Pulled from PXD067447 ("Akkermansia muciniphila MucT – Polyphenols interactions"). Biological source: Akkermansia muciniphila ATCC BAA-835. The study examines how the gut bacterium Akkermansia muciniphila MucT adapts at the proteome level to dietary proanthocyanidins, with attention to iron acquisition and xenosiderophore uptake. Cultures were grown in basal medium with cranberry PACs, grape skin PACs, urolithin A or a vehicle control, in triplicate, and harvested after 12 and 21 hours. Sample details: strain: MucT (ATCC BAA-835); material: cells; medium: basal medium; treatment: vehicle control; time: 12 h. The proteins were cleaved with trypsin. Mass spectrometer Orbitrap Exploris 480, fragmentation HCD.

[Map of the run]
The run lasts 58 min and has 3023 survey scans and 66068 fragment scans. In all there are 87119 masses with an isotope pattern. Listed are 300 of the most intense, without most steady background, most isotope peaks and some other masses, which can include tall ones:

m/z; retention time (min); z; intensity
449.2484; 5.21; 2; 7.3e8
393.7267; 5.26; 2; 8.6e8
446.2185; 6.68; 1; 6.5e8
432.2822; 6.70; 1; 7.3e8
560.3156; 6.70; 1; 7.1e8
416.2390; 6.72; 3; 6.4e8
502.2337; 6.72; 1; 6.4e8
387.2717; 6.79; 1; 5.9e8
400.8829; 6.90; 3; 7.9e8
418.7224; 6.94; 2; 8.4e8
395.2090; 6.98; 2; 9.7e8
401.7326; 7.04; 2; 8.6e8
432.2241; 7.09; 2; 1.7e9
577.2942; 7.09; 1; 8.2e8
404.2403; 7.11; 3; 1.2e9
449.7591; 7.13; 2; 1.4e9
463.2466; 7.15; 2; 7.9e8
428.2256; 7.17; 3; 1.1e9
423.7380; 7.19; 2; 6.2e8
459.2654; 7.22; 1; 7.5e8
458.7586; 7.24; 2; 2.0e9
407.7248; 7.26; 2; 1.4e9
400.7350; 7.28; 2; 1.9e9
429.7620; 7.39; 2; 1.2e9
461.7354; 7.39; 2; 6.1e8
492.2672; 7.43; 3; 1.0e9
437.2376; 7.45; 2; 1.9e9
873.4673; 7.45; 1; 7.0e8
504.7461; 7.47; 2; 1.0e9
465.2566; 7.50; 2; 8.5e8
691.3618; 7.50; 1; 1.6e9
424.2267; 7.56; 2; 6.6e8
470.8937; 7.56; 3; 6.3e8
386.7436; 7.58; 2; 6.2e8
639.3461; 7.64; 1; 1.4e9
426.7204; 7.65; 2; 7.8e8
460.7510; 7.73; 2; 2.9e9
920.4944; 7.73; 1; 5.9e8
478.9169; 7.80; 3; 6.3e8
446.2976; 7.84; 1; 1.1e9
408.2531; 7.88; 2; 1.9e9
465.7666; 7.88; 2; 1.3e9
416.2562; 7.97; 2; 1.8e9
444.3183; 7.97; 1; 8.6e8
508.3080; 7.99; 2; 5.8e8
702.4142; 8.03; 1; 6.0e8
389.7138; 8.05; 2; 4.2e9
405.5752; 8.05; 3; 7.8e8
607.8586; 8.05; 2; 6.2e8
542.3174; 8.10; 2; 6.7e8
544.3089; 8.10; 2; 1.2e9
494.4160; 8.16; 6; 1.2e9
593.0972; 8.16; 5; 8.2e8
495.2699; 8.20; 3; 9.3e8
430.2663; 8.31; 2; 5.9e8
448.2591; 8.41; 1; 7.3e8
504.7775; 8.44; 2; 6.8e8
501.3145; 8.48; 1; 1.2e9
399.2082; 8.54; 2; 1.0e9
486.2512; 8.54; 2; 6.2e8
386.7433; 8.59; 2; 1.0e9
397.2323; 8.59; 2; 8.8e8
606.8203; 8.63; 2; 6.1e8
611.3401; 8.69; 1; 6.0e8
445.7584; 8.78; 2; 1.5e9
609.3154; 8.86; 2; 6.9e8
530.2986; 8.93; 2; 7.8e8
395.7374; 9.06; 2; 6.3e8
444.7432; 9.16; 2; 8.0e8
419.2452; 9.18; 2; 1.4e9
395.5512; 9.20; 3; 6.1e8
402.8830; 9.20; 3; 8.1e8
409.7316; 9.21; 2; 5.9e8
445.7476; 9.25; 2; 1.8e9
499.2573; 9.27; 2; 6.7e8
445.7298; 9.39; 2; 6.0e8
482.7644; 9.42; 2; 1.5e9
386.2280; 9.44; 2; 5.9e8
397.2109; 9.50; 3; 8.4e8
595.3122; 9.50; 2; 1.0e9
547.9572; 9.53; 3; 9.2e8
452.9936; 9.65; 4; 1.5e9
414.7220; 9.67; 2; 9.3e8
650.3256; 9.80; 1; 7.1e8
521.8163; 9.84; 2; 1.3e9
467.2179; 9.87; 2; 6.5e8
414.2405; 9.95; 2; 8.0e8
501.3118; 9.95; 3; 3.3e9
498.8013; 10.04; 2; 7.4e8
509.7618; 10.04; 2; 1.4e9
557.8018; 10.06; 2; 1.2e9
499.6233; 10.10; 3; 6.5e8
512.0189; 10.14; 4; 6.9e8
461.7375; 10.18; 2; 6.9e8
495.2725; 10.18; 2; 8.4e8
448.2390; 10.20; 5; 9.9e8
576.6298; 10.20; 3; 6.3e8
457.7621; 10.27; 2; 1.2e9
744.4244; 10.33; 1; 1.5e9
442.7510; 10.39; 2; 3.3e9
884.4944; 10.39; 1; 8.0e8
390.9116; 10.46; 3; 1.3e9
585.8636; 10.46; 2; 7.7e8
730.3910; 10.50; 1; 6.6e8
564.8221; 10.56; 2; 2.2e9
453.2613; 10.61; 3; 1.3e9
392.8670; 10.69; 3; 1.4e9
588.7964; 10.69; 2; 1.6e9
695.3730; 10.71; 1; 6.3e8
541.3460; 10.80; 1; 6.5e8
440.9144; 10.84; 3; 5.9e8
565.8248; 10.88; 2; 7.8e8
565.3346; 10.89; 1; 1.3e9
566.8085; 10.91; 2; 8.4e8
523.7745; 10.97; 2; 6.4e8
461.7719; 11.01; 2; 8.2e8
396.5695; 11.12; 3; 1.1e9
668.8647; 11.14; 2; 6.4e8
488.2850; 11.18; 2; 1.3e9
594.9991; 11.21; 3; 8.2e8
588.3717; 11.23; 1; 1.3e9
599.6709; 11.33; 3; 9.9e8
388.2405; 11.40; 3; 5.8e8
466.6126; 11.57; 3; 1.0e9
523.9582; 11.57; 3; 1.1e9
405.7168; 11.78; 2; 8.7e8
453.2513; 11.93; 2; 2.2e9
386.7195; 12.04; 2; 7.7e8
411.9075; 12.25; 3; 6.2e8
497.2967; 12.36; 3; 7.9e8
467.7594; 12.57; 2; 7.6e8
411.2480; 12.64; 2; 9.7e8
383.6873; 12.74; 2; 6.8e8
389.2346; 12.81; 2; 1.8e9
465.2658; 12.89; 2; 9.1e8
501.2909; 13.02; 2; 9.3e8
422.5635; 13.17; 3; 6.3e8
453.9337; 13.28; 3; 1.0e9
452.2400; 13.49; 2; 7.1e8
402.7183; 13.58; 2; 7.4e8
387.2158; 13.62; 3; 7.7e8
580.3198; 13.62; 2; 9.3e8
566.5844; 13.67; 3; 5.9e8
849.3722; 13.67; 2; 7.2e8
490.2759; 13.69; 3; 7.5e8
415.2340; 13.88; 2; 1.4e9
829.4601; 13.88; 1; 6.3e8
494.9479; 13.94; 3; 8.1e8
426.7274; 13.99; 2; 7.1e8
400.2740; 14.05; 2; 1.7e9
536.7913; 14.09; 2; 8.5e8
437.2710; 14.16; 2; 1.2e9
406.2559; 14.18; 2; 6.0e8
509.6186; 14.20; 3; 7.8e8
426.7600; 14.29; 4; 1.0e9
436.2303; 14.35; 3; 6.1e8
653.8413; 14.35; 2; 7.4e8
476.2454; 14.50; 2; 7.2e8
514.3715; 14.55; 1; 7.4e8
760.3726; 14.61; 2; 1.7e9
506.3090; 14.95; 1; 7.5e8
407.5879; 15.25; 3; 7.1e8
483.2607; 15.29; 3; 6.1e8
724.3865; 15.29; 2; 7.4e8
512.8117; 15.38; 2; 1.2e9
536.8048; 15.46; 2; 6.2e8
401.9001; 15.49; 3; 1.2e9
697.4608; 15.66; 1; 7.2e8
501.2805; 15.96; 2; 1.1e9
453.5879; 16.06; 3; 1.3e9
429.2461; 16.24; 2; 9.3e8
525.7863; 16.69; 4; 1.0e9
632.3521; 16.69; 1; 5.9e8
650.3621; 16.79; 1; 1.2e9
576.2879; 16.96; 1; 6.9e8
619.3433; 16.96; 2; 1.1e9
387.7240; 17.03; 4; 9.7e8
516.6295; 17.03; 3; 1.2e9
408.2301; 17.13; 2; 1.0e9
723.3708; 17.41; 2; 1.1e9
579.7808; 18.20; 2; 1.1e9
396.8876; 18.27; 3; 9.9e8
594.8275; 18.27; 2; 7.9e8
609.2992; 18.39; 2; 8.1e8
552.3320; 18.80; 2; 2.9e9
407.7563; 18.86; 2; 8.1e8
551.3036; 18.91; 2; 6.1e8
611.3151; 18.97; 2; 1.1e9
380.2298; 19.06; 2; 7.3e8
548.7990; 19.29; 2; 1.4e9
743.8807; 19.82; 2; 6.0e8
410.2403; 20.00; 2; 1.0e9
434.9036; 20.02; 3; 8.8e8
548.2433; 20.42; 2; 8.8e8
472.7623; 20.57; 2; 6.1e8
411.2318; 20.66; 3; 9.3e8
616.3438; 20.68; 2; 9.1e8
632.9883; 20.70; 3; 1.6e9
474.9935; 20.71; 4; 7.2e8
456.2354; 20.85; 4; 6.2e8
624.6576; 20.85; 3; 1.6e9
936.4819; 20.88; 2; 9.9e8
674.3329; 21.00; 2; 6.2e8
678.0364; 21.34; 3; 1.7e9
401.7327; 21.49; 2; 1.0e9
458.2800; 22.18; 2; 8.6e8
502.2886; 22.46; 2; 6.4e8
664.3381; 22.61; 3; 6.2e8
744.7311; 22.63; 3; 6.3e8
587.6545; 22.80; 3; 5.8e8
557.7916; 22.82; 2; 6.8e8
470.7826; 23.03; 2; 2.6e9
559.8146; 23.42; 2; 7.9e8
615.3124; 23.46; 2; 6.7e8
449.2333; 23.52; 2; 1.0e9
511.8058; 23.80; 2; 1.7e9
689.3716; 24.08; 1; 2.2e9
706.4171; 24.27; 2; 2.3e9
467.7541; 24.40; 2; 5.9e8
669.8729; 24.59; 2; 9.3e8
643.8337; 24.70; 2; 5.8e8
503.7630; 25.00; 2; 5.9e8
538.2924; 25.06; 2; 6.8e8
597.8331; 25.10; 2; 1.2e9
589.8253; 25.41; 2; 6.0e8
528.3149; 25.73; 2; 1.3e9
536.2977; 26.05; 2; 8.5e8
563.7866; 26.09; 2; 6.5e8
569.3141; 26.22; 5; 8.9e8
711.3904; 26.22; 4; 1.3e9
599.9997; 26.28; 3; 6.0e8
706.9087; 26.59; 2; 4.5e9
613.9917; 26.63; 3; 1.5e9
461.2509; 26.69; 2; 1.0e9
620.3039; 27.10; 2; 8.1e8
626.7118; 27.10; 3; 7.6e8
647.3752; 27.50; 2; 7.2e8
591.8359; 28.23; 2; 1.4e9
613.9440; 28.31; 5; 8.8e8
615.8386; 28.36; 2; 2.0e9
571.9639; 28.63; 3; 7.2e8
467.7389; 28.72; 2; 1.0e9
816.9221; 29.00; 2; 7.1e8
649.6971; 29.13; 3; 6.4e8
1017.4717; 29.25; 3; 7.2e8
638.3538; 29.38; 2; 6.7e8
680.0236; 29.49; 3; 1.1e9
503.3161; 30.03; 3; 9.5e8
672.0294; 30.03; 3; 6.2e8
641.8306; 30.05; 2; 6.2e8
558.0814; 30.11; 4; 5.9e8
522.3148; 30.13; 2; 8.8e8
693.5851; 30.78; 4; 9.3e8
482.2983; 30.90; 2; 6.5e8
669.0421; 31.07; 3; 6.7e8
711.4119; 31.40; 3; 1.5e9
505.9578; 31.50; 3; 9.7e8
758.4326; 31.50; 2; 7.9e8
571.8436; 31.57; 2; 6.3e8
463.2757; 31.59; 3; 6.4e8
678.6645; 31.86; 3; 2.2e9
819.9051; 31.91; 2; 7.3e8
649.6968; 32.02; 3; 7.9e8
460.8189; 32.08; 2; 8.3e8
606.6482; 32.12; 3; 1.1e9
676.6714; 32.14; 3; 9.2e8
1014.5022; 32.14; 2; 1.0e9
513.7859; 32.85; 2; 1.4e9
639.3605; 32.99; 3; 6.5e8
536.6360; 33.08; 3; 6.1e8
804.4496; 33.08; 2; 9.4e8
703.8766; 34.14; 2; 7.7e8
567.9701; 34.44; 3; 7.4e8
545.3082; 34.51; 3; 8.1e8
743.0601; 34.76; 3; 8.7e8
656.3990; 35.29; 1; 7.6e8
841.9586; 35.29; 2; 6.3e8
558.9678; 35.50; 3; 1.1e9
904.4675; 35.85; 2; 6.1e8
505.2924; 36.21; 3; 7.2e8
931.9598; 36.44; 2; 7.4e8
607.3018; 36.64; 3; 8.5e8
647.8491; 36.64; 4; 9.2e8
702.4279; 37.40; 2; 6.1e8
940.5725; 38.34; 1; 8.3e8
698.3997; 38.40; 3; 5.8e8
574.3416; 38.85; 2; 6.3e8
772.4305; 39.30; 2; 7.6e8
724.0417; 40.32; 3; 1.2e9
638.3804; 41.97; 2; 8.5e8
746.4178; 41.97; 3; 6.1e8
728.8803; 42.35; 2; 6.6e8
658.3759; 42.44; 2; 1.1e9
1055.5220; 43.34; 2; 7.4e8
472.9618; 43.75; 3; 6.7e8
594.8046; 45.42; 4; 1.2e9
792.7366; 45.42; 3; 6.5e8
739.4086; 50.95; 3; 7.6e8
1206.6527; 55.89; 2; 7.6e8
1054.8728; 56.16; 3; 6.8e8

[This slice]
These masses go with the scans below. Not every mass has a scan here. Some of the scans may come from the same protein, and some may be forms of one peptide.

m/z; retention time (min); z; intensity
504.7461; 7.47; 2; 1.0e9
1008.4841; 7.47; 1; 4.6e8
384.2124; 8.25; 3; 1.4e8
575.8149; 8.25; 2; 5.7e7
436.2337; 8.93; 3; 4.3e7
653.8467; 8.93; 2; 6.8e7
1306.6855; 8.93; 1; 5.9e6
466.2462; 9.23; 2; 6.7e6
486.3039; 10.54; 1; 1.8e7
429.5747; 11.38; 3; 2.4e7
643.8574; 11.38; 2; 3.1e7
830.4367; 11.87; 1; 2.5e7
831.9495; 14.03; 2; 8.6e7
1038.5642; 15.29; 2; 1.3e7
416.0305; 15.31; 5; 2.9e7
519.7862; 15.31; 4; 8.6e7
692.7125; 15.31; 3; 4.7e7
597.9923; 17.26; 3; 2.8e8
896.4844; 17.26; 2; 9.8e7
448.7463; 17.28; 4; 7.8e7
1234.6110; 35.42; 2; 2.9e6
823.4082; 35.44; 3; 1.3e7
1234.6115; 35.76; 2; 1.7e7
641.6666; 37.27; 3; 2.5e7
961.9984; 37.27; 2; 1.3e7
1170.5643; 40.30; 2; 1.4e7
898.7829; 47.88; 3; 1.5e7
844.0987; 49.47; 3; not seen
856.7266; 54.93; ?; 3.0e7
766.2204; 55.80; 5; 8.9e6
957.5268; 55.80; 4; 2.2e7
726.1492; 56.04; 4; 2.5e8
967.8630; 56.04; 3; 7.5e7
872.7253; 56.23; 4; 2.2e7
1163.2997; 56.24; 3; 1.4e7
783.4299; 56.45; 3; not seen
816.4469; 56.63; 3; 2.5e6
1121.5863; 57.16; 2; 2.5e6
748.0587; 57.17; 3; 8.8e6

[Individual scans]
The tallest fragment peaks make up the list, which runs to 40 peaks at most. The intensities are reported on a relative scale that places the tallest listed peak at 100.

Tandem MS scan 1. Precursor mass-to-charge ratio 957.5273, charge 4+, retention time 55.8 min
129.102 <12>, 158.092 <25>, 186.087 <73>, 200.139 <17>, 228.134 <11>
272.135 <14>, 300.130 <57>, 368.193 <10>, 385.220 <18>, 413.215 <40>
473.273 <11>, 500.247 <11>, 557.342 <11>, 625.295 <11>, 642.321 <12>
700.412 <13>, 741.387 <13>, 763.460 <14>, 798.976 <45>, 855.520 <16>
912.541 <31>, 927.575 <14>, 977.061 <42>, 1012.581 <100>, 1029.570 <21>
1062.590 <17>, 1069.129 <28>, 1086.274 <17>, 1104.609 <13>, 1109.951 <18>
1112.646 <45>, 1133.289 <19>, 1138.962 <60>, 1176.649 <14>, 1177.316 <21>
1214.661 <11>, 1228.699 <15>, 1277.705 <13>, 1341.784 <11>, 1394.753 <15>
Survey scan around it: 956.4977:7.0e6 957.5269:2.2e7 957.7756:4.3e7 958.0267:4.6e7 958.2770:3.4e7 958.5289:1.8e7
Possible sequences:
* NANISAAVGKLSFSNESIAENIAALIDSVVKARPASAK [98%]
Source protein: Large ribosomal subunit protein uL1 (rplA, B2UQY5)
Fragment matches: 1012.581 y20²⁺; 186.087 b2; 1138.962 y34³⁺; 300.130 b3; 798.976 y16²⁺; 1112.646 y22²⁺; 977.061 y19²⁺; 413.215 b4; 912.541 y18²⁺; 1069.129 y21²⁺; 158.092 a2; 1029.570 y30³⁺; 1109.951 y33³⁺; 385.220 a4; 1086.274 y32³⁺; 1062.590 y31³⁺; 200.139 y2-H2O; 855.520 y17²⁺; 1228.699 y12; 1394.753 y27²⁺; 763.460 y15²⁺; 1176.649 y35³⁺; 272.135 a3; 927.575 y9; 741.387 b8; 700.412 y7; 1277.705 y25²⁺; 642.321 b7; 129.102 y1-H2O; 500.247 b5; 557.342 y11²⁺; 1214.661 y36³⁺; 473.273 y5; 228.134 y5-H2O²⁺; 1341.784 y13; 625.295 b7-NH3

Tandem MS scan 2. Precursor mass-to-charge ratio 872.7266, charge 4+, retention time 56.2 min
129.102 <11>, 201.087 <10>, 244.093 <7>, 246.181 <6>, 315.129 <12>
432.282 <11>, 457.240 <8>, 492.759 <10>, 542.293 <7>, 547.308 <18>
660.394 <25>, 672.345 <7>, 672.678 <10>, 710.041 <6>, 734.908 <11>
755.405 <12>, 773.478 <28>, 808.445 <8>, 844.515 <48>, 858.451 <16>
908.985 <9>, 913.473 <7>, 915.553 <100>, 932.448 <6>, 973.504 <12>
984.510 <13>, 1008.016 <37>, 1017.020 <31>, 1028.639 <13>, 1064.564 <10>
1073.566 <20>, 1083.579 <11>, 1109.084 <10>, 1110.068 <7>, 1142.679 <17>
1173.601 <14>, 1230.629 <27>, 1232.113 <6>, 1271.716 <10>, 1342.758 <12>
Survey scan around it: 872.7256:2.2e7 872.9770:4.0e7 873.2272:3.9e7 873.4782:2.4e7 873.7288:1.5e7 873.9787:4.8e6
Possible sequences:
* VDKNANISAAVGKLSFSNESIAENIAALIDSVVK [99%]
Source protein: Large ribosomal subunit protein uL1 (rplA, B2UQY5)
Fragment matches: 915.553 y9; 844.515 y8; 1008.016 b20-H2O²⁺; 1017.020 b20²⁺; 773.478 y7; 1230.629 b24²⁺; 660.394 y6; 1073.566 b21²⁺; 547.308 y5; 1142.679 y11; 858.451 b25³⁺; 1173.601 b23²⁺; 984.510 b10; 1028.639 y10; 973.504 b19²⁺; 1342.758 y13; 315.129 int AEN; 755.405 b7; 432.282 y4; 734.908 b15²⁺; 129.102 y1-H2O; 1083.579 b11; 1271.716 y12; 492.759 b10²⁺; 1064.564 b21-H2O²⁺; 1109.084 b22²⁺; 201.087 int AE; 908.985 b18²⁺; 808.445 b16²⁺; 457.240 b4; 542.293 b11²⁺; 913.473 b9; 244.093 int NE; 246.181 y2

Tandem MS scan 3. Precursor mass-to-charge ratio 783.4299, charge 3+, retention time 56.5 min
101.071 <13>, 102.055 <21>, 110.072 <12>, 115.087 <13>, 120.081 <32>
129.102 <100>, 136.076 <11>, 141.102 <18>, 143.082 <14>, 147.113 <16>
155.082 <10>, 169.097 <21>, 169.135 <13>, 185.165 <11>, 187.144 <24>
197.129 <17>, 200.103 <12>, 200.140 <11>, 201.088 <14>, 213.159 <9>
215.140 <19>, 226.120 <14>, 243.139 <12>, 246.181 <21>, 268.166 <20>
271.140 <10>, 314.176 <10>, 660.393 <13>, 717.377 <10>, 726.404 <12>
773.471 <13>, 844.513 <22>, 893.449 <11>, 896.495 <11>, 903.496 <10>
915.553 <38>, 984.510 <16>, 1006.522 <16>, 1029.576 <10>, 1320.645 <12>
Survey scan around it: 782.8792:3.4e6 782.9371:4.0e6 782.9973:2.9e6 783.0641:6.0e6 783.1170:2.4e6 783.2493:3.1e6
Relative to scan 2, this peptide measures about 1139.61 Da lighter. Shared peaks include that scan's y2, y6, y7, y8 and y9.
Possible sequences:
* KLSFSNESIAENIAALIDSVVK [90%]
Source protein: Large ribosomal subunit protein uL1 (rplA, B2UQY5)
Fragment matches: 129.102 y1-H2O; 915.553 y9; 120.081 imm(F); 844.513 y8; 102.055 imm(E); 246.181 y2; 1006.522 b9; 147.113 y1; 660.393 y6; 773.471 y7; 1320.645 b12

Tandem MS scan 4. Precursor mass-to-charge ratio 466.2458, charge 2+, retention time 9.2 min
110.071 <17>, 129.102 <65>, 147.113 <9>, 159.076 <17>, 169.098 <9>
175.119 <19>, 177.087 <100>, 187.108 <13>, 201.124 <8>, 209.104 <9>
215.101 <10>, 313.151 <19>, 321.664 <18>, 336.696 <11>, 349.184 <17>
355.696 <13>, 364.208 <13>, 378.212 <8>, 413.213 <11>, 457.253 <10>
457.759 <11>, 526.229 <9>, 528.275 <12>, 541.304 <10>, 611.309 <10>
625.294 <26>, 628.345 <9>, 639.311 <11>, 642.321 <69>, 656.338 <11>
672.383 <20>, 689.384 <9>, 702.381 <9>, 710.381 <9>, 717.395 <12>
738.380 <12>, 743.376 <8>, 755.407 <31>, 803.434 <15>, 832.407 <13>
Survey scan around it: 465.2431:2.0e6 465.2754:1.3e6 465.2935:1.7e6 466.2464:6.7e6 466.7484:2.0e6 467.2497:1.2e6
Possible sequences:
* VDKNANISA [99%]
Source protein: Large ribosomal subunit protein uL1 (rplA, B2UQY5)
Fragment matches: 177.087 y2; 642.321 b6; 755.407 b7; 625.294 b6-NH3; 313.151 b6-NH3²⁺; 321.664 b6²⁺; 159.076 y2-H2O; 187.108 a2; 832.407 y8; 528.275 b5; 717.395 y7; 738.380 b7-NH3; 413.213 b8-NH3²⁺; 215.101 b2; 201.124 int IS; 378.212 b7²⁺

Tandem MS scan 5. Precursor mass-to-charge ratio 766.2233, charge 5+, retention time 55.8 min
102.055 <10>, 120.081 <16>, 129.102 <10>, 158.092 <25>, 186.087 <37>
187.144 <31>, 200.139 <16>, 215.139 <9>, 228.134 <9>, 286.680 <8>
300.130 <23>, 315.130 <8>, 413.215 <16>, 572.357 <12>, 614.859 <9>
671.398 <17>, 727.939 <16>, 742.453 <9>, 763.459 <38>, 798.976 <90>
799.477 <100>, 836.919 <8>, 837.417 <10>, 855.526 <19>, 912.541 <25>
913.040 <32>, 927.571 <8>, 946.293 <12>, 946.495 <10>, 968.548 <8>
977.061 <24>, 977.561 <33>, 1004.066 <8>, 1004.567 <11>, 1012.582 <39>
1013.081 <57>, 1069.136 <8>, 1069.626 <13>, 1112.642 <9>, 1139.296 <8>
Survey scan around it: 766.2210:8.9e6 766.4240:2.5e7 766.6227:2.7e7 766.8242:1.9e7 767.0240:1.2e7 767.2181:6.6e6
Same neutral mass as scan 1, in a different charge state and at about the same time. Shared peaks include that scan's y15²⁺, y16²⁺, y17²⁺, y18²⁺, y19²⁺, y20²⁺, y21²⁺ and y22²⁺.
Possible sequences:
* NANISAAVGKLSFSNESIAENIAALIDSVVKARPASAK [85%]
Source protein: Large ribosomal subunit protein uL1 (rplA, B2UQY5)
Fragment matches: 799.477 y16²⁺ M+1; 798.976 y16²⁺; 1013.081 y20²⁺ M+1; 1012.582 y20²⁺; 763.459 y15²⁺; 186.087 b2; 977.561 y19²⁺ M+1; 913.040 y18²⁺ M+1; 158.092 a2; 912.541 y18²⁺; 977.061 y19²⁺; 300.130 b3; 855.526 y17²⁺; 671.398 y13²⁺; 413.215 b4; 727.939 y14²⁺; 200.139 y2-H2O; 120.081 imm(F); 1004.567 y20-NH3²⁺ M+1; 837.417 b17-NH3²⁺; 129.102 y1-H2O; 102.055 imm(E); 1112.642 y22²⁺; 614.859 y12²⁺; 228.134 y5-H2O²⁺; 315.130 int AEN; 836.919 b17-H2O²⁺; 927.571 y9; 1004.066 y20-NH3²⁺; 968.548 y19-NH3²⁺; 1069.136 y21²⁺

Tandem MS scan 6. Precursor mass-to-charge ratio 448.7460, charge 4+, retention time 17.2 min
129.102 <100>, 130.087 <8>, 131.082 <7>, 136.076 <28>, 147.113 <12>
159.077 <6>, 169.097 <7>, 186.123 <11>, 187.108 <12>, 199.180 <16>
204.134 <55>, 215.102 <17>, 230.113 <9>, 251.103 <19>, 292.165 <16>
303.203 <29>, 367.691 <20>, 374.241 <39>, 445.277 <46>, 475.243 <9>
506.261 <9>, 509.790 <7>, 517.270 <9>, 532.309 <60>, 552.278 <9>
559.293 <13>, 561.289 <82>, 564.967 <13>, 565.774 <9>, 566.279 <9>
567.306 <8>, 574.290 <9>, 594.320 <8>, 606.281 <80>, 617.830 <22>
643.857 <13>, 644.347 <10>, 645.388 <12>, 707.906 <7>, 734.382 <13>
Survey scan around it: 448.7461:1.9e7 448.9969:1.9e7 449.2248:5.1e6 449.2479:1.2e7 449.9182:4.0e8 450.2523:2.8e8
Possible sequences:
* VDYKVDKNANISAAVGK [99%]
Source protein: Large ribosomal subunit protein uL1 (rplA, B2UQY5)
Fragment matches: 129.102 y1-H2O; 532.309 y6; 204.134 y2; 445.277 y5; 374.241 y4; 303.203 y3; 136.076 imm(Y); 215.102 b2; 292.165 int YK; 564.967 y16³⁺; 643.857 y13²⁺; 187.108 a2; 645.388 y7; 147.113 y1; 186.123 y2-H2O; 506.261 b4; 574.290 b10²⁺; 566.279 b10-NH3²⁺ M+1; 517.270 b9²⁺; 230.113 int SAA; 565.774 b10-NH3²⁺; 130.087 y1-NH3; 594.320 y12²⁺; 131.082 int SA-CO; 707.906 y14²⁺; 159.077 int SA

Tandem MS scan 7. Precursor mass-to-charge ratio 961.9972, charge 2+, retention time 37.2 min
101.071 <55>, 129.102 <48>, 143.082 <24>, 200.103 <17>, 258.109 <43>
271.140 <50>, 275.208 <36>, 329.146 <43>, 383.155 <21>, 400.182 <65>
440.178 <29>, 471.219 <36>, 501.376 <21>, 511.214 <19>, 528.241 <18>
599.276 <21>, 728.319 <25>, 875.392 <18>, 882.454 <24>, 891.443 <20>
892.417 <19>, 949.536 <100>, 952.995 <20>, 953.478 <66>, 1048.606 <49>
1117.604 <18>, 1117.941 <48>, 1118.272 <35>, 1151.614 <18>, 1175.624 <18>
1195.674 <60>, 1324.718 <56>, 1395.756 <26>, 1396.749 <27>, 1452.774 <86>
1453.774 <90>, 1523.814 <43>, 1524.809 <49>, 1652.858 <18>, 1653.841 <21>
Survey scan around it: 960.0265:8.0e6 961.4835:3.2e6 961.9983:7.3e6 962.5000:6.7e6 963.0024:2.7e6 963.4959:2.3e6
Possible sequences:
* AAQEAGAEFVGFEDLIKK [99%]
Source protein: Large ribosomal subunit protein uL1 (rplA, B2UQY5)
Fragment matches: 949.536 y8; 1453.774 y13 M+1; 1452.774 y13; 953.478 p-NH3²⁺; 400.182 b4; 1195.674 y10; 1324.718 y11; 101.071 imm(Q); 271.140 b3; 1524.809 y14 M+1; 1048.606 y9; 129.102 y1-H2O; 1523.814 y14; 258.109 int QE; 329.146 int AQE; 275.208 y2; 471.219 b5; 1396.749 y12 M+1; 1395.756 y12; 728.319 b8; 143.082 b2; 882.454 y16-NH3²⁺; 501.376 y4; 383.155 b4-NH3; 599.276 b7; 952.995 p-H2O²⁺; 511.214 b6-NH3; 528.241 b6; 1652.858 y15; 875.392 b9; 200.103 int AQ

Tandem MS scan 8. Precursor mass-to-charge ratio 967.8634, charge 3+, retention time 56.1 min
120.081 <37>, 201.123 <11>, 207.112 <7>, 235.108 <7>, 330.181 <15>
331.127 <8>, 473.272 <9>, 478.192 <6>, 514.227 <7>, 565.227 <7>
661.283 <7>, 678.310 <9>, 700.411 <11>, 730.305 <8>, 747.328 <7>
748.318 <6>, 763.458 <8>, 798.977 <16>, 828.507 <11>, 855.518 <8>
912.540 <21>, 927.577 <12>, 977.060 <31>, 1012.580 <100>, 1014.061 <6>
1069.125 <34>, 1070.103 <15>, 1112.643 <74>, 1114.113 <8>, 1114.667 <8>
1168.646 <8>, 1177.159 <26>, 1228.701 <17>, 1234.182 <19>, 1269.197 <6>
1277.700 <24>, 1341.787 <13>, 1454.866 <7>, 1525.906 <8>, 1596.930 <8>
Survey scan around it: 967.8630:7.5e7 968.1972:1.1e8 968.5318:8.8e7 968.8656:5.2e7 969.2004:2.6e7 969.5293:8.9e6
Against scan 1, this peptide measures about 925.51 Da lighter. The peaks in common include that scan's y16²⁺, y17²⁺, y18²⁺, y19²⁺, y20²⁺, y21²⁺, y22²⁺ and y25²⁺.
Possible sequences:
* LSFSNESIAENIAALIDSVVKARPASAK [99%]
Source protein: Large ribosomal subunit protein uL1 (rplA, B2UQY5)
Fragment matches: 1012.580 y20²⁺; 1112.643 y22²⁺; 120.081 imm(F); 1069.125 y21²⁺; 977.060 y19²⁺; 1177.159 y23²⁺; 1277.700 y25²⁺; 912.540 y18²⁺; 1234.182 y24²⁺; 1228.701 y12; 798.977 y16²⁺; 330.181 b3-H2O; 1341.787 y13; 927.577 y9; 700.411 y7; 828.507 y8; 201.123 b2; 678.310 b6; 473.272 y5; 1525.906 y15; 763.458 y15²⁺; 855.518 y17²⁺; 331.127 int SNE; 1168.646 y23-NH3²⁺; 235.108 int SF; 661.283 b6-NH3; 747.328 b7-H2O; 1454.866 y14; 207.112 int SF-CO; 748.318 b7-NH3; 478.192 int FSNE

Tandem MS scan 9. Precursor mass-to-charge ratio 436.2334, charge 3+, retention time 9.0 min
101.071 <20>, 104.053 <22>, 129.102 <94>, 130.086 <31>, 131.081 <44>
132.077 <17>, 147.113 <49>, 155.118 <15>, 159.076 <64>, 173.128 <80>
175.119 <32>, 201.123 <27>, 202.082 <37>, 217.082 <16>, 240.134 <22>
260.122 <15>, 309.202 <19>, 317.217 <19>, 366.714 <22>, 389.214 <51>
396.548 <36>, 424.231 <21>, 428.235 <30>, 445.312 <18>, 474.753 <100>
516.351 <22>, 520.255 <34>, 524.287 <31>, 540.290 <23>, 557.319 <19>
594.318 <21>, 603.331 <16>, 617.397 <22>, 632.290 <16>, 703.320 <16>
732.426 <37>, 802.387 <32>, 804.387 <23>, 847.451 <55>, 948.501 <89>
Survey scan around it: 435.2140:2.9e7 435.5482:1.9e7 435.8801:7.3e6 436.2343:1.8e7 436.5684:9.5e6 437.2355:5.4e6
Possible sequences:
* TGTVTDDTAKAVK [99%]
Source protein: Large ribosomal subunit protein uL1 (rplA, B2UQY5)
Fragment matches: 474.753 y9²⁺; 129.102 y1-H2O; 948.501 y9; 173.128 int TV-CO; 159.076 b2; 847.451 y8; 147.113 y1; 131.081 a2; 732.426 y7; 130.086 y1-NH3; 524.287 y10²⁺; 201.123 int TV; 617.397 y6; 366.714 y7²⁺; 516.351 y5; 424.231 y8²⁺; 594.318 y12-H2O²⁺; 309.202 y6²⁺; 317.217 y3; 445.312 y4; 217.082 int TD; 260.122 b3

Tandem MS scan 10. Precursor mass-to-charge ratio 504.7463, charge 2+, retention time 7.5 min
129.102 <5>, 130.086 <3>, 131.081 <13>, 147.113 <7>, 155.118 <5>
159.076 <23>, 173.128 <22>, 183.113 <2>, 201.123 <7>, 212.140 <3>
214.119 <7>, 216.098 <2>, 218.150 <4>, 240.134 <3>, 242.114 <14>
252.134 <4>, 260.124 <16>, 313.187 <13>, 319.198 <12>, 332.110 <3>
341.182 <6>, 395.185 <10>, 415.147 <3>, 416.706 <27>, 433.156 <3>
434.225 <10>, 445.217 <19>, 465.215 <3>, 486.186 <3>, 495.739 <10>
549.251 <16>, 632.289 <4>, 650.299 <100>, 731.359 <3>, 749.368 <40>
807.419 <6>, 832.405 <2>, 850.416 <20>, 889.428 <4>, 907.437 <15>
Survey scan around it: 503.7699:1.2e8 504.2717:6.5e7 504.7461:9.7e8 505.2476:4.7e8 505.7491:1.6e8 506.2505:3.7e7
Compared with scan 9, the neutral mass is about 298.20 Da lighter. The peaks in common include scan 9's b2, b3 and y1. Shifted by that mass: scan 9's y5 to 218.150 (y2 here), y6 to 319.198 (y3 here), y7 to 434.225 (y4 here), y8 to 549.251 (y5 here), y9 to 650.299 (y6 here).
Possible sequences:
* TGTVTDDTAK [99%]
Source protein: Large ribosomal subunit protein uL1 (rplA, B2UQY5)
Fragment matches: 650.299 y6; 749.368 y7; 416.706 y8-H2O²⁺; 159.076 b2; 850.416 y8; 445.217 y9-H2O²⁺; 549.251 y5; 260.124 b3; 907.437 y9; 242.114 b3-H2O; 131.081 a2; 319.198 y3; 434.225 y4; 495.739 p-H2O²⁺; 201.123 y2-NH3; 147.113 y1; 341.182 b4-H2O; 129.102 y1-H2O; 218.150 y2; 632.289 y6-H2O; 889.428 y9-H2O; 332.110 int TDD; 130.086 y1-NH3; 731.359 y7-H2O; 433.156 int TDDT; 832.405 y8-H2O

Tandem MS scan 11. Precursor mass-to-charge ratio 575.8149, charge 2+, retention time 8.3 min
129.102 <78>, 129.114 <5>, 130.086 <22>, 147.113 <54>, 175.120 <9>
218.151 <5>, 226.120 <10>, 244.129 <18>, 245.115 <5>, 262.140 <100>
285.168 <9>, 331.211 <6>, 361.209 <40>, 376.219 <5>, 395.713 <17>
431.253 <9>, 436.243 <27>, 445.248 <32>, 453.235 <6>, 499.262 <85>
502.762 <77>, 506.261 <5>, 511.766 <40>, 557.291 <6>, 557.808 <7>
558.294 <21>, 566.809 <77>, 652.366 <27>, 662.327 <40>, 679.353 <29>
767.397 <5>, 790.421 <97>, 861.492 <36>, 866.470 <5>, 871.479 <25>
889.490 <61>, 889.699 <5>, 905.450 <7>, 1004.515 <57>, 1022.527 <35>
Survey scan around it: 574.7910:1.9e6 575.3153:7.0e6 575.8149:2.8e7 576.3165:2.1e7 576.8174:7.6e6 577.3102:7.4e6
Possible sequences:
* AGRVDYKVDK [99%]
Source protein: Large ribosomal subunit protein uL1 (rplA, B2UQY5)
Fragment matches: 262.140 y2; 790.421 b7; 499.262 b5; 129.102 y1-H2O; 566.809 p-H2O²⁺; 502.762 b9²⁺; 889.490 b8; 1004.515 b9; 147.113 y1; 361.209 y3; 662.327 b6; 861.492 a8; 445.248 b8²⁺; 652.366 y5; 436.243 b8-H2O²⁺; 871.479 b8-H2O; 130.086 y1-NH3; 244.129 y2-H2O; 395.713 b7²⁺; 285.168 b3; 866.470 y7; 129.114 imm(R); 506.261 int VDYK; 767.397 y6; 245.115 y2-NH3

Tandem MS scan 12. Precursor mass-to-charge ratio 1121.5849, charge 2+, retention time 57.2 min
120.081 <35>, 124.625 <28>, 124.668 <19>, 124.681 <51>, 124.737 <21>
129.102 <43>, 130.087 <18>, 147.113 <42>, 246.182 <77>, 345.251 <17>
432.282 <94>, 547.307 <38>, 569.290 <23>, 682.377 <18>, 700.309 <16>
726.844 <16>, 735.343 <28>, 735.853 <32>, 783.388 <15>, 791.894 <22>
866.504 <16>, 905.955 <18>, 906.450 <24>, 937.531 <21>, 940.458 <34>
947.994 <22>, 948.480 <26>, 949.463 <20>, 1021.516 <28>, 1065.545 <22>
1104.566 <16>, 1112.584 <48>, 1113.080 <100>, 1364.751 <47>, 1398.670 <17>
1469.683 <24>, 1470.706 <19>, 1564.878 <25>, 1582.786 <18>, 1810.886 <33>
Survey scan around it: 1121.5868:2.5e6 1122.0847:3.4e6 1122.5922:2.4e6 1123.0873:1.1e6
Against scan 2, the neutral mass is about 1245.72 Da lighter. Shared peaks include that scan's y2, y4 and y5.
Possible sequences:
* LSFSNESIAENIAALIDSVVK, carrying a sodium ion in place of a proton (+21.982 Da) at an undetermined site [90%]
Source protein: Large ribosomal subunit protein uL1 (rplA, B2UQY5)
Fragment matches: 1113.080 p-NH3²⁺; 432.282 y4; 246.182 y2; 1112.584 p-H2O²⁺; 1364.751 y13; 129.102 y1-H2O; 147.113 y1; 547.307 y5; 120.081 imm(F); 1810.886 b17; 1021.516 y19²⁺; 1564.878 y15; 1469.683 b14; 947.994 y18²⁺; 949.463 b9; 1582.786 b15; 130.087 y1-NH3; 1398.670 b13; 345.251 y3

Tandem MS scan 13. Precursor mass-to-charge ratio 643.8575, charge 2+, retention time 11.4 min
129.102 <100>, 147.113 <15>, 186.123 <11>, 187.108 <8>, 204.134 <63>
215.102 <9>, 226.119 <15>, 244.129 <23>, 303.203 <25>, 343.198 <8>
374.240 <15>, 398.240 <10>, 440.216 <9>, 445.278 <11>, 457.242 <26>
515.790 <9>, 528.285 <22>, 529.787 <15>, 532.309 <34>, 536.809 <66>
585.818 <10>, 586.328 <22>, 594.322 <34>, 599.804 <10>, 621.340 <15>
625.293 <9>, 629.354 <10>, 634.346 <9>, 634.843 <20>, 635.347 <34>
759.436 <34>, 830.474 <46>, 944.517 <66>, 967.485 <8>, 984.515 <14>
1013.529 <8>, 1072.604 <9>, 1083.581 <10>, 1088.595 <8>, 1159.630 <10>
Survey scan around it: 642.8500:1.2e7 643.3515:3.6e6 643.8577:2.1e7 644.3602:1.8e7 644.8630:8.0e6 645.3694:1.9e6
Compared with scan 4, the neutral mass is about 355.22 Da heavier. Shared peaks include scan 4's b2. Shifted by that mass: that scan's y2 to 532.309 (y6 here), y7 to 1072.604 (y11 here).
Possible sequences:
* VDKNANISAAVGK [99%]
Source protein: Large ribosomal subunit protein uL1 (rplA, B2UQY5)
Fragment matches: 129.102 y1-H2O; 536.809 y11²⁺; 944.517 y10; 204.134 y2; 830.474 y9; 532.309 y6; 594.322 y12²⁺; 759.436 y8; 635.347 p-NH3²⁺; 457.242 b4; 303.203 y3; 244.129 int DK; 147.113 y1; 374.240 y4; 984.515 b10; 186.123 y2-H2O; 445.278 y5; 1083.581 b11; 440.216 b4-NH3; 625.293 b6-NH3; 1072.604 y11; 215.102 b2; 967.485 b10-NH3; 187.108 a2; 343.198 b3

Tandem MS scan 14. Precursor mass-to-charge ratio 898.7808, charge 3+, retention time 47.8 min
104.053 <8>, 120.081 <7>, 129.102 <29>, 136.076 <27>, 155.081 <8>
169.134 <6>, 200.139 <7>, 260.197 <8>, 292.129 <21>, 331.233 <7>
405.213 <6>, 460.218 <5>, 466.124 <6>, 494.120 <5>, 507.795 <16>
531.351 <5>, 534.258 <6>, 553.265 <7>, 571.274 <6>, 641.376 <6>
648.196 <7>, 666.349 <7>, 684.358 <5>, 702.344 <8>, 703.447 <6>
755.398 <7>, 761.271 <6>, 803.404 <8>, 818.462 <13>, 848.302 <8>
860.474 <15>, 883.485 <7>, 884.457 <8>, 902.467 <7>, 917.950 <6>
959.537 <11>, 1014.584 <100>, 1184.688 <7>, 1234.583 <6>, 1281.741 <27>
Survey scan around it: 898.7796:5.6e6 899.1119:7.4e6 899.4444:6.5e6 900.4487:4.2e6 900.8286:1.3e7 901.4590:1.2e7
Possible sequences:
* GAYIESVT(-18.01)VSCAM(+15.99)CPGLPVDTASIAKL [45%]
* GAYIES(-18.01)VTVSCAM(+15.99)CPGLPVDTASIAKL [35%]
The doubt is over which residue is modified.
Source protein: Large ribosomal subunit protein uL1 (rplA, B2UQY5), if the peptide is right
Fragment matches (first sequence): 1014.584 y10; 1281.741 y13; 136.076 imm(Y); 292.129 b3; 507.795 y10²⁺; 818.462 y8; 155.081 int PG; 884.457 b9-H2O; 702.344 b7-H2O; 260.197 y2; 104.053 imm(M); 331.233 y3; 1184.688 y12; 902.467 b9; 200.139 int AK; 571.274 int PVDTAS; 534.258 b5; 405.213 b4; 641.376 y13²⁺; 531.351 y5

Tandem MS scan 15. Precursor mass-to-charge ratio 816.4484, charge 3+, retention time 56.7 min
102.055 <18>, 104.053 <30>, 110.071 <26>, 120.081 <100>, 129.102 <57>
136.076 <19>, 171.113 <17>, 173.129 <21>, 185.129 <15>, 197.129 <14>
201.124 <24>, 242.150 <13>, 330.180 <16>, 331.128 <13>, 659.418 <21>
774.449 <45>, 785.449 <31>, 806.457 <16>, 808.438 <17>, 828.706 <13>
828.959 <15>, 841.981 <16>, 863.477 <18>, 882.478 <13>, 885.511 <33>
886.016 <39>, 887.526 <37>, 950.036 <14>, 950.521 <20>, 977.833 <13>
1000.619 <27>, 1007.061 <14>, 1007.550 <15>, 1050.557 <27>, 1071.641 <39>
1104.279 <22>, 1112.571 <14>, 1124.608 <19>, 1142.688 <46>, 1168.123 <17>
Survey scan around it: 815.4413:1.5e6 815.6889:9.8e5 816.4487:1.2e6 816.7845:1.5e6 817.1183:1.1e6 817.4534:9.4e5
Possible sequences:
* LSFSNEGITENIAALIDSVVKAR [50%]
* LSFSNESIAENIAALIDSVVKAR [40%]
More than one peptide fits the precursor and some of the fragments.
Fragment matches (first sequence): 120.081 imm(F); 1142.688 y11; 774.449 y7; 1071.641 y10; 886.016 y17²⁺ M+1; 887.526 y8; 885.511 y17²⁺; 1000.619 y9; 1050.557 y20²⁺; 201.124 b2; 173.129 a2; 659.418 y6; 102.055 imm(E); 171.113 int GI; 330.180 b3-H2O; 185.129 int IA; 950.036 y18²⁺; 1007.061 y19²⁺; 331.128 int SNE

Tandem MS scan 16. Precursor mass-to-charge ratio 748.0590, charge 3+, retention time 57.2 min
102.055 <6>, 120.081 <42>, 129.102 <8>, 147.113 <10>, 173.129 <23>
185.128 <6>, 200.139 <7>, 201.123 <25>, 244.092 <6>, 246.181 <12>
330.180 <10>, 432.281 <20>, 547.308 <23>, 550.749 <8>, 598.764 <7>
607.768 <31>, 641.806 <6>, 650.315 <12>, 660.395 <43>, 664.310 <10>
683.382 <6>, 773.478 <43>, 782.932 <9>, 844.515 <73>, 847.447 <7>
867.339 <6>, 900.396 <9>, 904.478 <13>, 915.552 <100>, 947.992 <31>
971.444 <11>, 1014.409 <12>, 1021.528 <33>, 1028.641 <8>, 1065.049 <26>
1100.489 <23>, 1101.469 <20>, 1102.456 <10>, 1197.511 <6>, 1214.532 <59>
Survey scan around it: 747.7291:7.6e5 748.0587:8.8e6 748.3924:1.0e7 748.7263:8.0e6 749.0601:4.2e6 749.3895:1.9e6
The same neutral mass and time as scan 12, whose y2, y4, y5, y18²⁺ and y19²⁺ are here too. So it is probably the same peptide, although on its own this scan gives no match.
Possible sequences: unidentified

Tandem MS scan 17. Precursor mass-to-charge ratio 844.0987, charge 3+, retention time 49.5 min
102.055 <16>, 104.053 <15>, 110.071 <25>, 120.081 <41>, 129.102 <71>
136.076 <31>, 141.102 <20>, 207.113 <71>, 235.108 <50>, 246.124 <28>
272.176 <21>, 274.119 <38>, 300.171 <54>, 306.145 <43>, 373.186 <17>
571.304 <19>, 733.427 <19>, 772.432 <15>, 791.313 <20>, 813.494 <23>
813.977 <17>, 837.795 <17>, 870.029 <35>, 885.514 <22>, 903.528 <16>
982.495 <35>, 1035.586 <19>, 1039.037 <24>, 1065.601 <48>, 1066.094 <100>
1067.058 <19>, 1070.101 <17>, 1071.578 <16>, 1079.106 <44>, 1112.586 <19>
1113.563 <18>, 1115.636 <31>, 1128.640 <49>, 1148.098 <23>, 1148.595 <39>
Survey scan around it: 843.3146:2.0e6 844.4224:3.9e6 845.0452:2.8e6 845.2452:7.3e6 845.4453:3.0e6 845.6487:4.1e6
Possible sequences: not identified

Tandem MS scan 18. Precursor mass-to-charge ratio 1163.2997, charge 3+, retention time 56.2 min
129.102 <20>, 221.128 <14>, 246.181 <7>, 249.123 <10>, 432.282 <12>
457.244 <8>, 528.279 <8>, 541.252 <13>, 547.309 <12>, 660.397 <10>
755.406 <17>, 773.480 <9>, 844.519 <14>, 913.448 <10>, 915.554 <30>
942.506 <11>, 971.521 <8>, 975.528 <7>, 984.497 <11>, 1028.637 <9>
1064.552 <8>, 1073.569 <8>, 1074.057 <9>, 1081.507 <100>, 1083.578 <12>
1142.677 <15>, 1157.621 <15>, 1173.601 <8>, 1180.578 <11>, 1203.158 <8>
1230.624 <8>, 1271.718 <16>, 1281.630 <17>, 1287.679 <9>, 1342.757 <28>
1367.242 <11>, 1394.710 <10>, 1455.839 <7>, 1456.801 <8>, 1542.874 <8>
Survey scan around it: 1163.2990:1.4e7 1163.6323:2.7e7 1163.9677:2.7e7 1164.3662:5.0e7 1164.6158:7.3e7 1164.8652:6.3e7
The same neutral mass as scan 2, at another charge and at about the same time. Shared peaks include scan 2's y6, y7, y8, y9, y10, y11, y12 and y13.
Possible sequences:
* VDKNANISAAVGKLSFSNESIAENIAALIDSVVK [98%]
Source protein: Large ribosomal subunit protein uL1 (rplA, B2UQY5)
Fragment matches: 915.554 y9; 1342.757 y13; 129.102 y1-H2O; 755.406 b7; 1271.718 y12; 1157.621 p-NH3³⁺; 1142.677 y11; 844.519 y8; 1083.578 b11; 547.309 y5; 432.282 y4; 1367.242 y27²⁺; 660.397 y6; 1028.637 y10; 773.480 y7; 1073.569 b21²⁺; 1230.624 b24²⁺; 528.279 b5; 1173.601 b23²⁺; 1064.552 b21-H2O²⁺; 457.244 b4; 1203.158 y23²⁺; 1542.874 y15; 246.181 y2; 1455.839 y14

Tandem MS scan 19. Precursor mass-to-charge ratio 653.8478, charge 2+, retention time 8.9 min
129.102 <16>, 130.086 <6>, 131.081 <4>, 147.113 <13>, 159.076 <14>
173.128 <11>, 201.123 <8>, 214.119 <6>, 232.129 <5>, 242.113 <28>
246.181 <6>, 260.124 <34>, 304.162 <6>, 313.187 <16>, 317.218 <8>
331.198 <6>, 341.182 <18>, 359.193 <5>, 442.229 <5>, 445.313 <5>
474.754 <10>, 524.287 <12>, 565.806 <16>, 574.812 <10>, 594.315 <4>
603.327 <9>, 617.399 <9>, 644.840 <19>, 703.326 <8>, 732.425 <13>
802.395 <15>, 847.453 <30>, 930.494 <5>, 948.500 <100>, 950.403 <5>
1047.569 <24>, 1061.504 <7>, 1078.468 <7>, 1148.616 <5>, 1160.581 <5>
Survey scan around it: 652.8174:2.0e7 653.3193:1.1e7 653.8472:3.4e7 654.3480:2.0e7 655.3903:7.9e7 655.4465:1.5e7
The same neutral mass as scan 9, in a different charge state and at about the same time. The peaks in common include that scan's y3, y4, y6, y7, y8, y9, y9²⁺ and y10²⁺.
Possible sequences:
* TGTVTDDTAKAVK [99%]
Source protein: Large ribosomal subunit protein uL1 (rplA, B2UQY5)
Fragment matches: 948.500 y9; 260.124 b3; 847.453 y8; 242.113 b3-H2O; 1047.569 y10; 644.840 p-H2O²⁺; 341.182 b4-H2O; 129.102 y1-H2O; 565.806 y11-H2O²⁺; 159.076 b2; 147.113 y1; 732.425 y7; 524.287 y10²⁺; 173.128 int TV-CO; 474.754 y9²⁺; 574.812 y11²⁺; 617.399 y6; 603.327 y12²⁺; 201.123 int TV; 317.218 y3; 1061.504 b11; 130.086 y1-NH3; 331.198 a4; 246.181 y2; 445.313 y4; 930.494 y9-H2O; 232.129 a3; 1148.616 y11; 442.229 b5-H2O; 359.193 b4; 1160.581 b12; 594.315 y12-H2O²⁺; 131.081 a2

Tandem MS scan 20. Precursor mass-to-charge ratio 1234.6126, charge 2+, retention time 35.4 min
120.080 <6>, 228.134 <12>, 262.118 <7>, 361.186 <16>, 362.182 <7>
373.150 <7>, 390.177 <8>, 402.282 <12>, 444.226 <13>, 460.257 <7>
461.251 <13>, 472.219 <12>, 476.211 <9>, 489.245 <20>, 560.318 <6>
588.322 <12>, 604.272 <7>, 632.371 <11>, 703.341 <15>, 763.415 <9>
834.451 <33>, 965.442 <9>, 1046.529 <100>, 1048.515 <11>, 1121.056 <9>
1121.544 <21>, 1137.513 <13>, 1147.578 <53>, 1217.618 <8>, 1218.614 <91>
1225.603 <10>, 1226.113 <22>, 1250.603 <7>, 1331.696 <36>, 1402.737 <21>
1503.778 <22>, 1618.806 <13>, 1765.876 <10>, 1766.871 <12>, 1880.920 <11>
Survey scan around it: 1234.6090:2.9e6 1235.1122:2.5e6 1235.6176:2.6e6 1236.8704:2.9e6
Possible sequences:
* VQGGFVDFDTAIATPDAMTEVRK [99%]
Source protein: Large ribosomal subunit protein uL1 (rplA, B2UQY5)
Fragment matches: 1046.529 y9; 1218.614 y11; 1147.578 y10; 1331.696 y12; 834.451 y7; 1503.778 y14; 1226.113 p-H2O²⁺ M+1; 1402.737 y13; 489.245 b5; 361.186 int GGFV; 703.341 b7; 1618.806 y15; 461.251 a5; 1137.513 b11; 472.219 b5-NH3; 402.282 y3; 228.134 b2; 1766.871 y16 M+1; 632.371 y5; 1880.920 y17; 1765.876 y16; 1225.603 p-H2O²⁺; 965.442 b9; 763.415 y6; 1121.056 y21²⁺; 390.177 int QGGF; 1250.603 b12; 262.118 int GGF; 120.080 imm(F)

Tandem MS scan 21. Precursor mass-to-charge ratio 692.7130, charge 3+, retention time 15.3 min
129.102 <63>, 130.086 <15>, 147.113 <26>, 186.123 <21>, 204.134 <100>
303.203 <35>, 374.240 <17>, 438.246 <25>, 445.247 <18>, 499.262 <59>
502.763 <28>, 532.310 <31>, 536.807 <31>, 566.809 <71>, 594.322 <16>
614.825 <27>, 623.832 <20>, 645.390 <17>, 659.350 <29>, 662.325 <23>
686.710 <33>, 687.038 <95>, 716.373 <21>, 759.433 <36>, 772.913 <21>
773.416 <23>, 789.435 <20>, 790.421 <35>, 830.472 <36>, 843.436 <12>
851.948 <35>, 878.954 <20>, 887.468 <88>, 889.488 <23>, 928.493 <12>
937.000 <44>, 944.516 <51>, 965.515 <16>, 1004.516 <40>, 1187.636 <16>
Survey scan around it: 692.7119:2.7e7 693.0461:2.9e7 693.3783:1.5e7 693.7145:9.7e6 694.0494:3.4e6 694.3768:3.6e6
Against scan 6, this peptide measures about 284.16 Da heavier. Shared peaks include scan 6's y1, y2, y3, y4, y6, y7 and y12²⁺. Moved by the same mass, divided by the ion's charge: that scan's b2 to 499.262 (b5 here), b4 to 790.421 (b7 here), b9²⁺ to 659.350 (b12²⁺ here), b10²⁺ to 716.373 (b13²⁺ here).
Possible sequences:
* AGRVDYKVDKNANISAAVGK [99%]
Source protein: Large ribosomal subunit protein uL1 (rplA, B2UQY5)
Fragment matches: 204.134 y2; 687.038 p-NH3³⁺; 887.468 b17²⁺; 566.809 b10²⁺; 129.102 y1-H2O; 499.262 b5; 944.516 y10; 937.000 b18²⁺; 1004.516 b9; 830.472 y9; 759.433 y8; 790.421 b7; 303.203 y3; 851.948 b16²⁺; 686.710 p-H2O³⁺; 536.807 y11²⁺; 532.310 y6; 659.350 b12²⁺; 502.763 b9²⁺; 614.825 b11-H2O²⁺; 147.113 y1; 662.325 b6; 773.416 b14²⁺ M+1; 889.488 b8; 186.123 y2-H2O; 772.913 b14²⁺; 716.373 b13²⁺; 789.435 y15²⁺; 623.832 b11²⁺; 878.954 b17-NH3²⁺; 445.247 b8²⁺; 374.240 y4; 645.390 y7; 965.515 b19²⁺; 594.322 y12²⁺; 1187.636 y12; 130.086 y1-NH3; 843.436 b16-NH3²⁺; 928.493 b18-NH3²⁺

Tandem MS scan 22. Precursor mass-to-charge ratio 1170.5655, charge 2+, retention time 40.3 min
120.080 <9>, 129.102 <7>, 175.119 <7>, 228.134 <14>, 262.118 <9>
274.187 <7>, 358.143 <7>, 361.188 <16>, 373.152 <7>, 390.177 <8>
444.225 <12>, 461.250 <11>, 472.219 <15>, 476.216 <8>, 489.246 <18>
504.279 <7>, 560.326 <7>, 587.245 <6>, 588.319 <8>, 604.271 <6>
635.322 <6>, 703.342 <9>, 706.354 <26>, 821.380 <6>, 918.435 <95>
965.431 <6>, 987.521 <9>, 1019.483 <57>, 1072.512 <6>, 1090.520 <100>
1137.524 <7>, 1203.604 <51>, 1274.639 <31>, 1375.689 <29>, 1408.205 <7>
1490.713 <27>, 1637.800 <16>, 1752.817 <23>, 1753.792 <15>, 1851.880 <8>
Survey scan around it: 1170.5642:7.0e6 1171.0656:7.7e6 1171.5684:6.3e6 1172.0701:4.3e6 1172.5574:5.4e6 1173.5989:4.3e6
Against scan 20, this peptide measures about 128.09 Da lighter. Shared peaks include that scan's b2, b5, b7, b9 and b11. Moved by the same mass: that scan's y3 to 274.187 (y2 here), y5 to 504.279 (y4 here), y6 to 635.322 (y5 here), y7 to 706.354 (y6 here), y9 to 918.435 (y8 here).
Possible sequences:
* VQGGFVDFDTAIATPDAMTEVR [99%]
Source protein: Large ribosomal subunit protein uL1 (rplA, B2UQY5)
Fragment matches: 1090.520 y10; 918.435 y8; 1019.483 y9; 1203.604 y11; 1274.639 y12; 1375.689 y13; 1490.713 y14; 706.354 y6; 1752.817 y16; 489.246 b5; 361.188 int GGFV; 472.219 b5-NH3; 228.134 b2; 461.250 a5; 703.342 b7; 120.080 imm(F); 262.118 int GGF; 1851.880 y17; 588.319 b6; 390.177 int QGGF; 274.187 y2; 1137.524 b11; 175.119 y1; 504.279 y4; 1072.512 y10-H2O; 965.431 b9; 821.380 y7; 635.322 y5

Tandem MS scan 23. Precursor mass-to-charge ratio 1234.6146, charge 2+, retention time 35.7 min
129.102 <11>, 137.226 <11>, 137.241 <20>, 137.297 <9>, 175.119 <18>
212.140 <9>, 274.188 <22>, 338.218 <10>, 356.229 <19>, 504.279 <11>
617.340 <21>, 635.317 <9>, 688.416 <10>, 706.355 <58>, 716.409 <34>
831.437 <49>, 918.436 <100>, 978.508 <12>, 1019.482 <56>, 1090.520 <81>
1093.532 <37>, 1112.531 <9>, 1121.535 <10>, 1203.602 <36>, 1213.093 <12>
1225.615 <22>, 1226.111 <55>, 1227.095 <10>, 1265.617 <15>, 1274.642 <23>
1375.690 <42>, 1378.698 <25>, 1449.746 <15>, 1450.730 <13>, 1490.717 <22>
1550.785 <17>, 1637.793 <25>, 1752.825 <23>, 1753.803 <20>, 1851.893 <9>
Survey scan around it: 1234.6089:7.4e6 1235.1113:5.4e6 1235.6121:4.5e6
Relative to scan 22, this peptide measures about 128.10 Da heavier. The peaks in common include that scan's y9, y10, y11, y12, y13, y14, y16 and y17. Shifted by that mass: scan 22's b2 to 356.229 (b3 here), b5 to 617.340 (b6 here), b6 to 716.409 (b7 here), b7 to 831.437 (b8 here), b9 to 1093.532 (b10 here).
Possible sequences:
* KVQGGFVDFDTAIATPDAMTEVR [99%]
Source protein: Large ribosomal subunit protein uL1 (rplA, B2UQY5)
Fragment matches: 918.436 y8; 1090.520 y10; 706.355 y6; 1019.482 y9; 1226.111 p-H2O²⁺ M+1; 831.437 b8; 1375.690 y13; 1093.532 b10; 1203.602 y11; 716.409 b7; 1637.793 y15; 1378.698 b13; 1752.825 y16; 1274.642 y12; 1490.717 y14; 274.188 y2; 1225.615 p-H2O²⁺; 617.340 b6; 356.229 b3; 175.119 y1; 1550.785 b15; 1265.617 b12; 1449.746 b14; 978.508 b9; 504.279 y4; 688.416 a7; 338.218 b3-H2O; 635.317 y5; 1851.893 y17

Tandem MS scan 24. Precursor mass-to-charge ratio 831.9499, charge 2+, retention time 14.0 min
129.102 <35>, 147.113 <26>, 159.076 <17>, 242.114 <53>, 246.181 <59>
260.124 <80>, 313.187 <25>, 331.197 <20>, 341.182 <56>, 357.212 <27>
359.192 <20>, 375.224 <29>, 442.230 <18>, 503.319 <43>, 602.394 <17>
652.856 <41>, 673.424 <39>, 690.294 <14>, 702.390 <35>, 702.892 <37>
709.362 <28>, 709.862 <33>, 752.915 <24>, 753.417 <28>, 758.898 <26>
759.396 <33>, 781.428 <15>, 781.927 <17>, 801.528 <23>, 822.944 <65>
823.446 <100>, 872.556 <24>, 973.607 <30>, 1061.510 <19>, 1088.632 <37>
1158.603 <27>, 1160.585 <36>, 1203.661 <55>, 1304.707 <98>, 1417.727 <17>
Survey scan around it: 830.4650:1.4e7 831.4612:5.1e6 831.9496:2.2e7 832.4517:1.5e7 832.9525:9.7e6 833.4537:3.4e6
Against scan 19, this peptide measures about 356.20 Da heavier. Recurring here: that scan's b2, b3, b4, b11, b12, y1 and y2. Moved by the same mass: scan 19's y3 to 673.424 (y6 here), y6 to 973.607 (y9 here), y7 to 1088.632 (y10 here), y8 to 1203.661 (y11 here), y9 to 1304.707 (y12 here).
Possible sequences:
* TGTVTDDTAKAVKEVK [99%]
Source protein: Large ribosomal subunit protein uL1 (rplA, B2UQY5)
Fragment matches: 823.446 p-H2O²⁺ M+1; 1304.707 y12; 260.124 b3; 822.944 p-H2O²⁺; 246.181 y2; 341.182 b4-H2O; 1203.661 y11; 242.114 b3-H2O; 503.319 y4; 652.856 y12²⁺; 673.424 y6; 702.892 y13²⁺ M+1; 1088.632 y10; 1160.585 b12; 702.390 y13²⁺; 129.102 y1-H2O; 709.862 b14²⁺ M+1; 759.396 b15²⁺ M+1; 973.607 y9; 375.224 y3; 709.362 b14²⁺; 753.417 y14²⁺ M+1; 357.212 y3-H2O; 147.113 y1; 758.898 b15²⁺; 872.556 y8; 752.915 y14²⁺; 359.192 b4; 331.197 a4; 1061.510 b11; 442.230 b5-H2O; 1417.727 b14; 159.076 b2; 781.927 y15²⁺ M+1; 781.428 y15²⁺; 690.294 b7

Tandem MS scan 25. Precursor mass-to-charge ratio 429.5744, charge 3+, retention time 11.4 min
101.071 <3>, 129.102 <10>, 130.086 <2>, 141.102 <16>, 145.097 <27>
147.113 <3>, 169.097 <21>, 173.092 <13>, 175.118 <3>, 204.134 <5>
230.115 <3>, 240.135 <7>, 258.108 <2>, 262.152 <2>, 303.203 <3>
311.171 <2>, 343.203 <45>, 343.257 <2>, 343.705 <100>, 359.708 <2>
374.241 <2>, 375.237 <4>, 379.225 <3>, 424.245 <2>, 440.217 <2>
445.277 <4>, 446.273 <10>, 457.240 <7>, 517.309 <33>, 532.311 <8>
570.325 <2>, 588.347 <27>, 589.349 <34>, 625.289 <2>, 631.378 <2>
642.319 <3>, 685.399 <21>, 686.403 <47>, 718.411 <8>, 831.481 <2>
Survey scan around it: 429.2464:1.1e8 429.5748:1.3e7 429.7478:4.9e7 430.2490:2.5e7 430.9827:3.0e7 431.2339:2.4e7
Same neutral mass as scan 13, in a different charge state and at about the same time. Recurring here: that scan's b4, y1, y2, y3, y4, y5 and y6.
Possible sequences:
* VDKNANISAAVGK [99%]
Source protein: Large ribosomal subunit protein uL1 (rplA, B2UQY5)
Fragment matches: 129.102 y1-H2O; 532.311 y6; 457.240 b4; 204.134 y2; 445.277 y5; 303.203 y3; 642.319 b6; 147.113 y1; 374.241 y4; 440.217 b4-NH3; 625.289 b6-NH3; 130.086 y1-NH3
Probably mixed in: TAPAAALSR [z=2] - 173.092 b2; 175.118 y1; 262.152 y2; 375.237 y3; 446.273 y4; 517.309 y5; 588.347 y6; 685.399 y7

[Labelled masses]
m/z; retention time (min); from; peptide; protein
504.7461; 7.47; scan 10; TGTVTDDTAK; rplA
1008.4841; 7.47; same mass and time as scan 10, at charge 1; TGTVTDDTAK; rplA
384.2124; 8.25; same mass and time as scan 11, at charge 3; AGRVDYKVDK; rplA
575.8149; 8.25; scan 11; AGRVDYKVDK; rplA
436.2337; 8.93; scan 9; TGTVTDDTAKAVK; rplA
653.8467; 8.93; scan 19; TGTVTDDTAKAVK; rplA
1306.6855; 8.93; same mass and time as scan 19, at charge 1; TGTVTDDTAKAVK; rplA
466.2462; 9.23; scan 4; VDKNANISA; rplA
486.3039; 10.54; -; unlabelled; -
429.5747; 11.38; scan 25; VDKNANISAAVGK; rplA
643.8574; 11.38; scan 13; VDKNANISAAVGK; rplA
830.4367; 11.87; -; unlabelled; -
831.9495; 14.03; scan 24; TGTVTDDTAKAVKEVK; rplA
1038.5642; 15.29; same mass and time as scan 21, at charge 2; AGRVDYKVDKNANISAAVGK; rplA
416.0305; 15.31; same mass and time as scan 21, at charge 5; AGRVDYKVDKNANISAAVGK; rplA
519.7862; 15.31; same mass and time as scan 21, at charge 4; AGRVDYKVDKNANISAAVGK; rplA
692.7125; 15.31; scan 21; AGRVDYKVDKNANISAAVGK; rplA
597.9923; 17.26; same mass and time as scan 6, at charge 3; VDYKVDKNANISAAVGK; rplA
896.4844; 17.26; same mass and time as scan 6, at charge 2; VDYKVDKNANISAAVGK; rplA
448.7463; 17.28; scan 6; VDYKVDKNANISAAVGK; rplA
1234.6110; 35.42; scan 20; VQGGFVDFDTAIATPDAMTEVRK; rplA
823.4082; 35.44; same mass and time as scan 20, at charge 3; VQGGFVDFDTAIATPDAMTEVRK; rplA
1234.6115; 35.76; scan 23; KVQGGFVDFDTAIATPDAMTEVR; rplA
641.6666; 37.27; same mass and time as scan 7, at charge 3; AAQEAGAEFVGFEDLIKK; rplA
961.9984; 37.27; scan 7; AAQEAGAEFVGFEDLIKK; rplA
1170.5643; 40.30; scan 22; VQGGFVDFDTAIATPDAMTEVR; rplA
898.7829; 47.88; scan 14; GAYIESVT(-18.01)VSCAM(+15.99)CPGLPVDTASIAKL (only a guess); rplA, if the peptide is right
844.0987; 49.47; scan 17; unlabelled; -
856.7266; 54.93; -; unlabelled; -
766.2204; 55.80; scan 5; NANISAAVGKLSFSNESIAENIAALIDSVVKARPASAK; rplA
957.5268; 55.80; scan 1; NANISAAVGKLSFSNESIAENIAALIDSVVKARPASAK; rplA
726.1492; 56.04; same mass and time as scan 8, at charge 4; LSFSNESIAENIAALIDSVVKARPASAK; rplA
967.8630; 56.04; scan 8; LSFSNESIAENIAALIDSVVKARPASAK; rplA
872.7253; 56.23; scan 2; VDKNANISAAVGKLSFSNESIAENIAALIDSVVK; rplA
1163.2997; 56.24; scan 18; VDKNANISAAVGKLSFSNESIAENIAALIDSVVK; rplA
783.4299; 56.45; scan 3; KLSFSNESIAENIAALIDSVVK; rplA
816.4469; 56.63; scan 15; LSFSNEGITENIAALIDSVVKAR (uncertain); -
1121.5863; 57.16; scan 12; LSFSNESIAENIAALIDSVVK with a sodium ion in place of a proton (+21.982 Da); the site is not settled; rplA
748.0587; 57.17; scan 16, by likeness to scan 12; LSFSNESIAENIAALIDSVVK with a sodium ion in place of a proton (+21.982 Da); the site is not settled; rplA

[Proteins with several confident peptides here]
- Scans 1, 2, 3, 4, 5, 6, 7, 8, 9, 10, 11, 12, 13, 18, 19, 20, 21, 22, 23, 24 and 25: 17 peptides of Large ribosomal subunit protein uL1 (rplA, B2UQY5). These scans cover residues 87-127 and 143-206 of its 233 residues. Scan 14 may belong here too.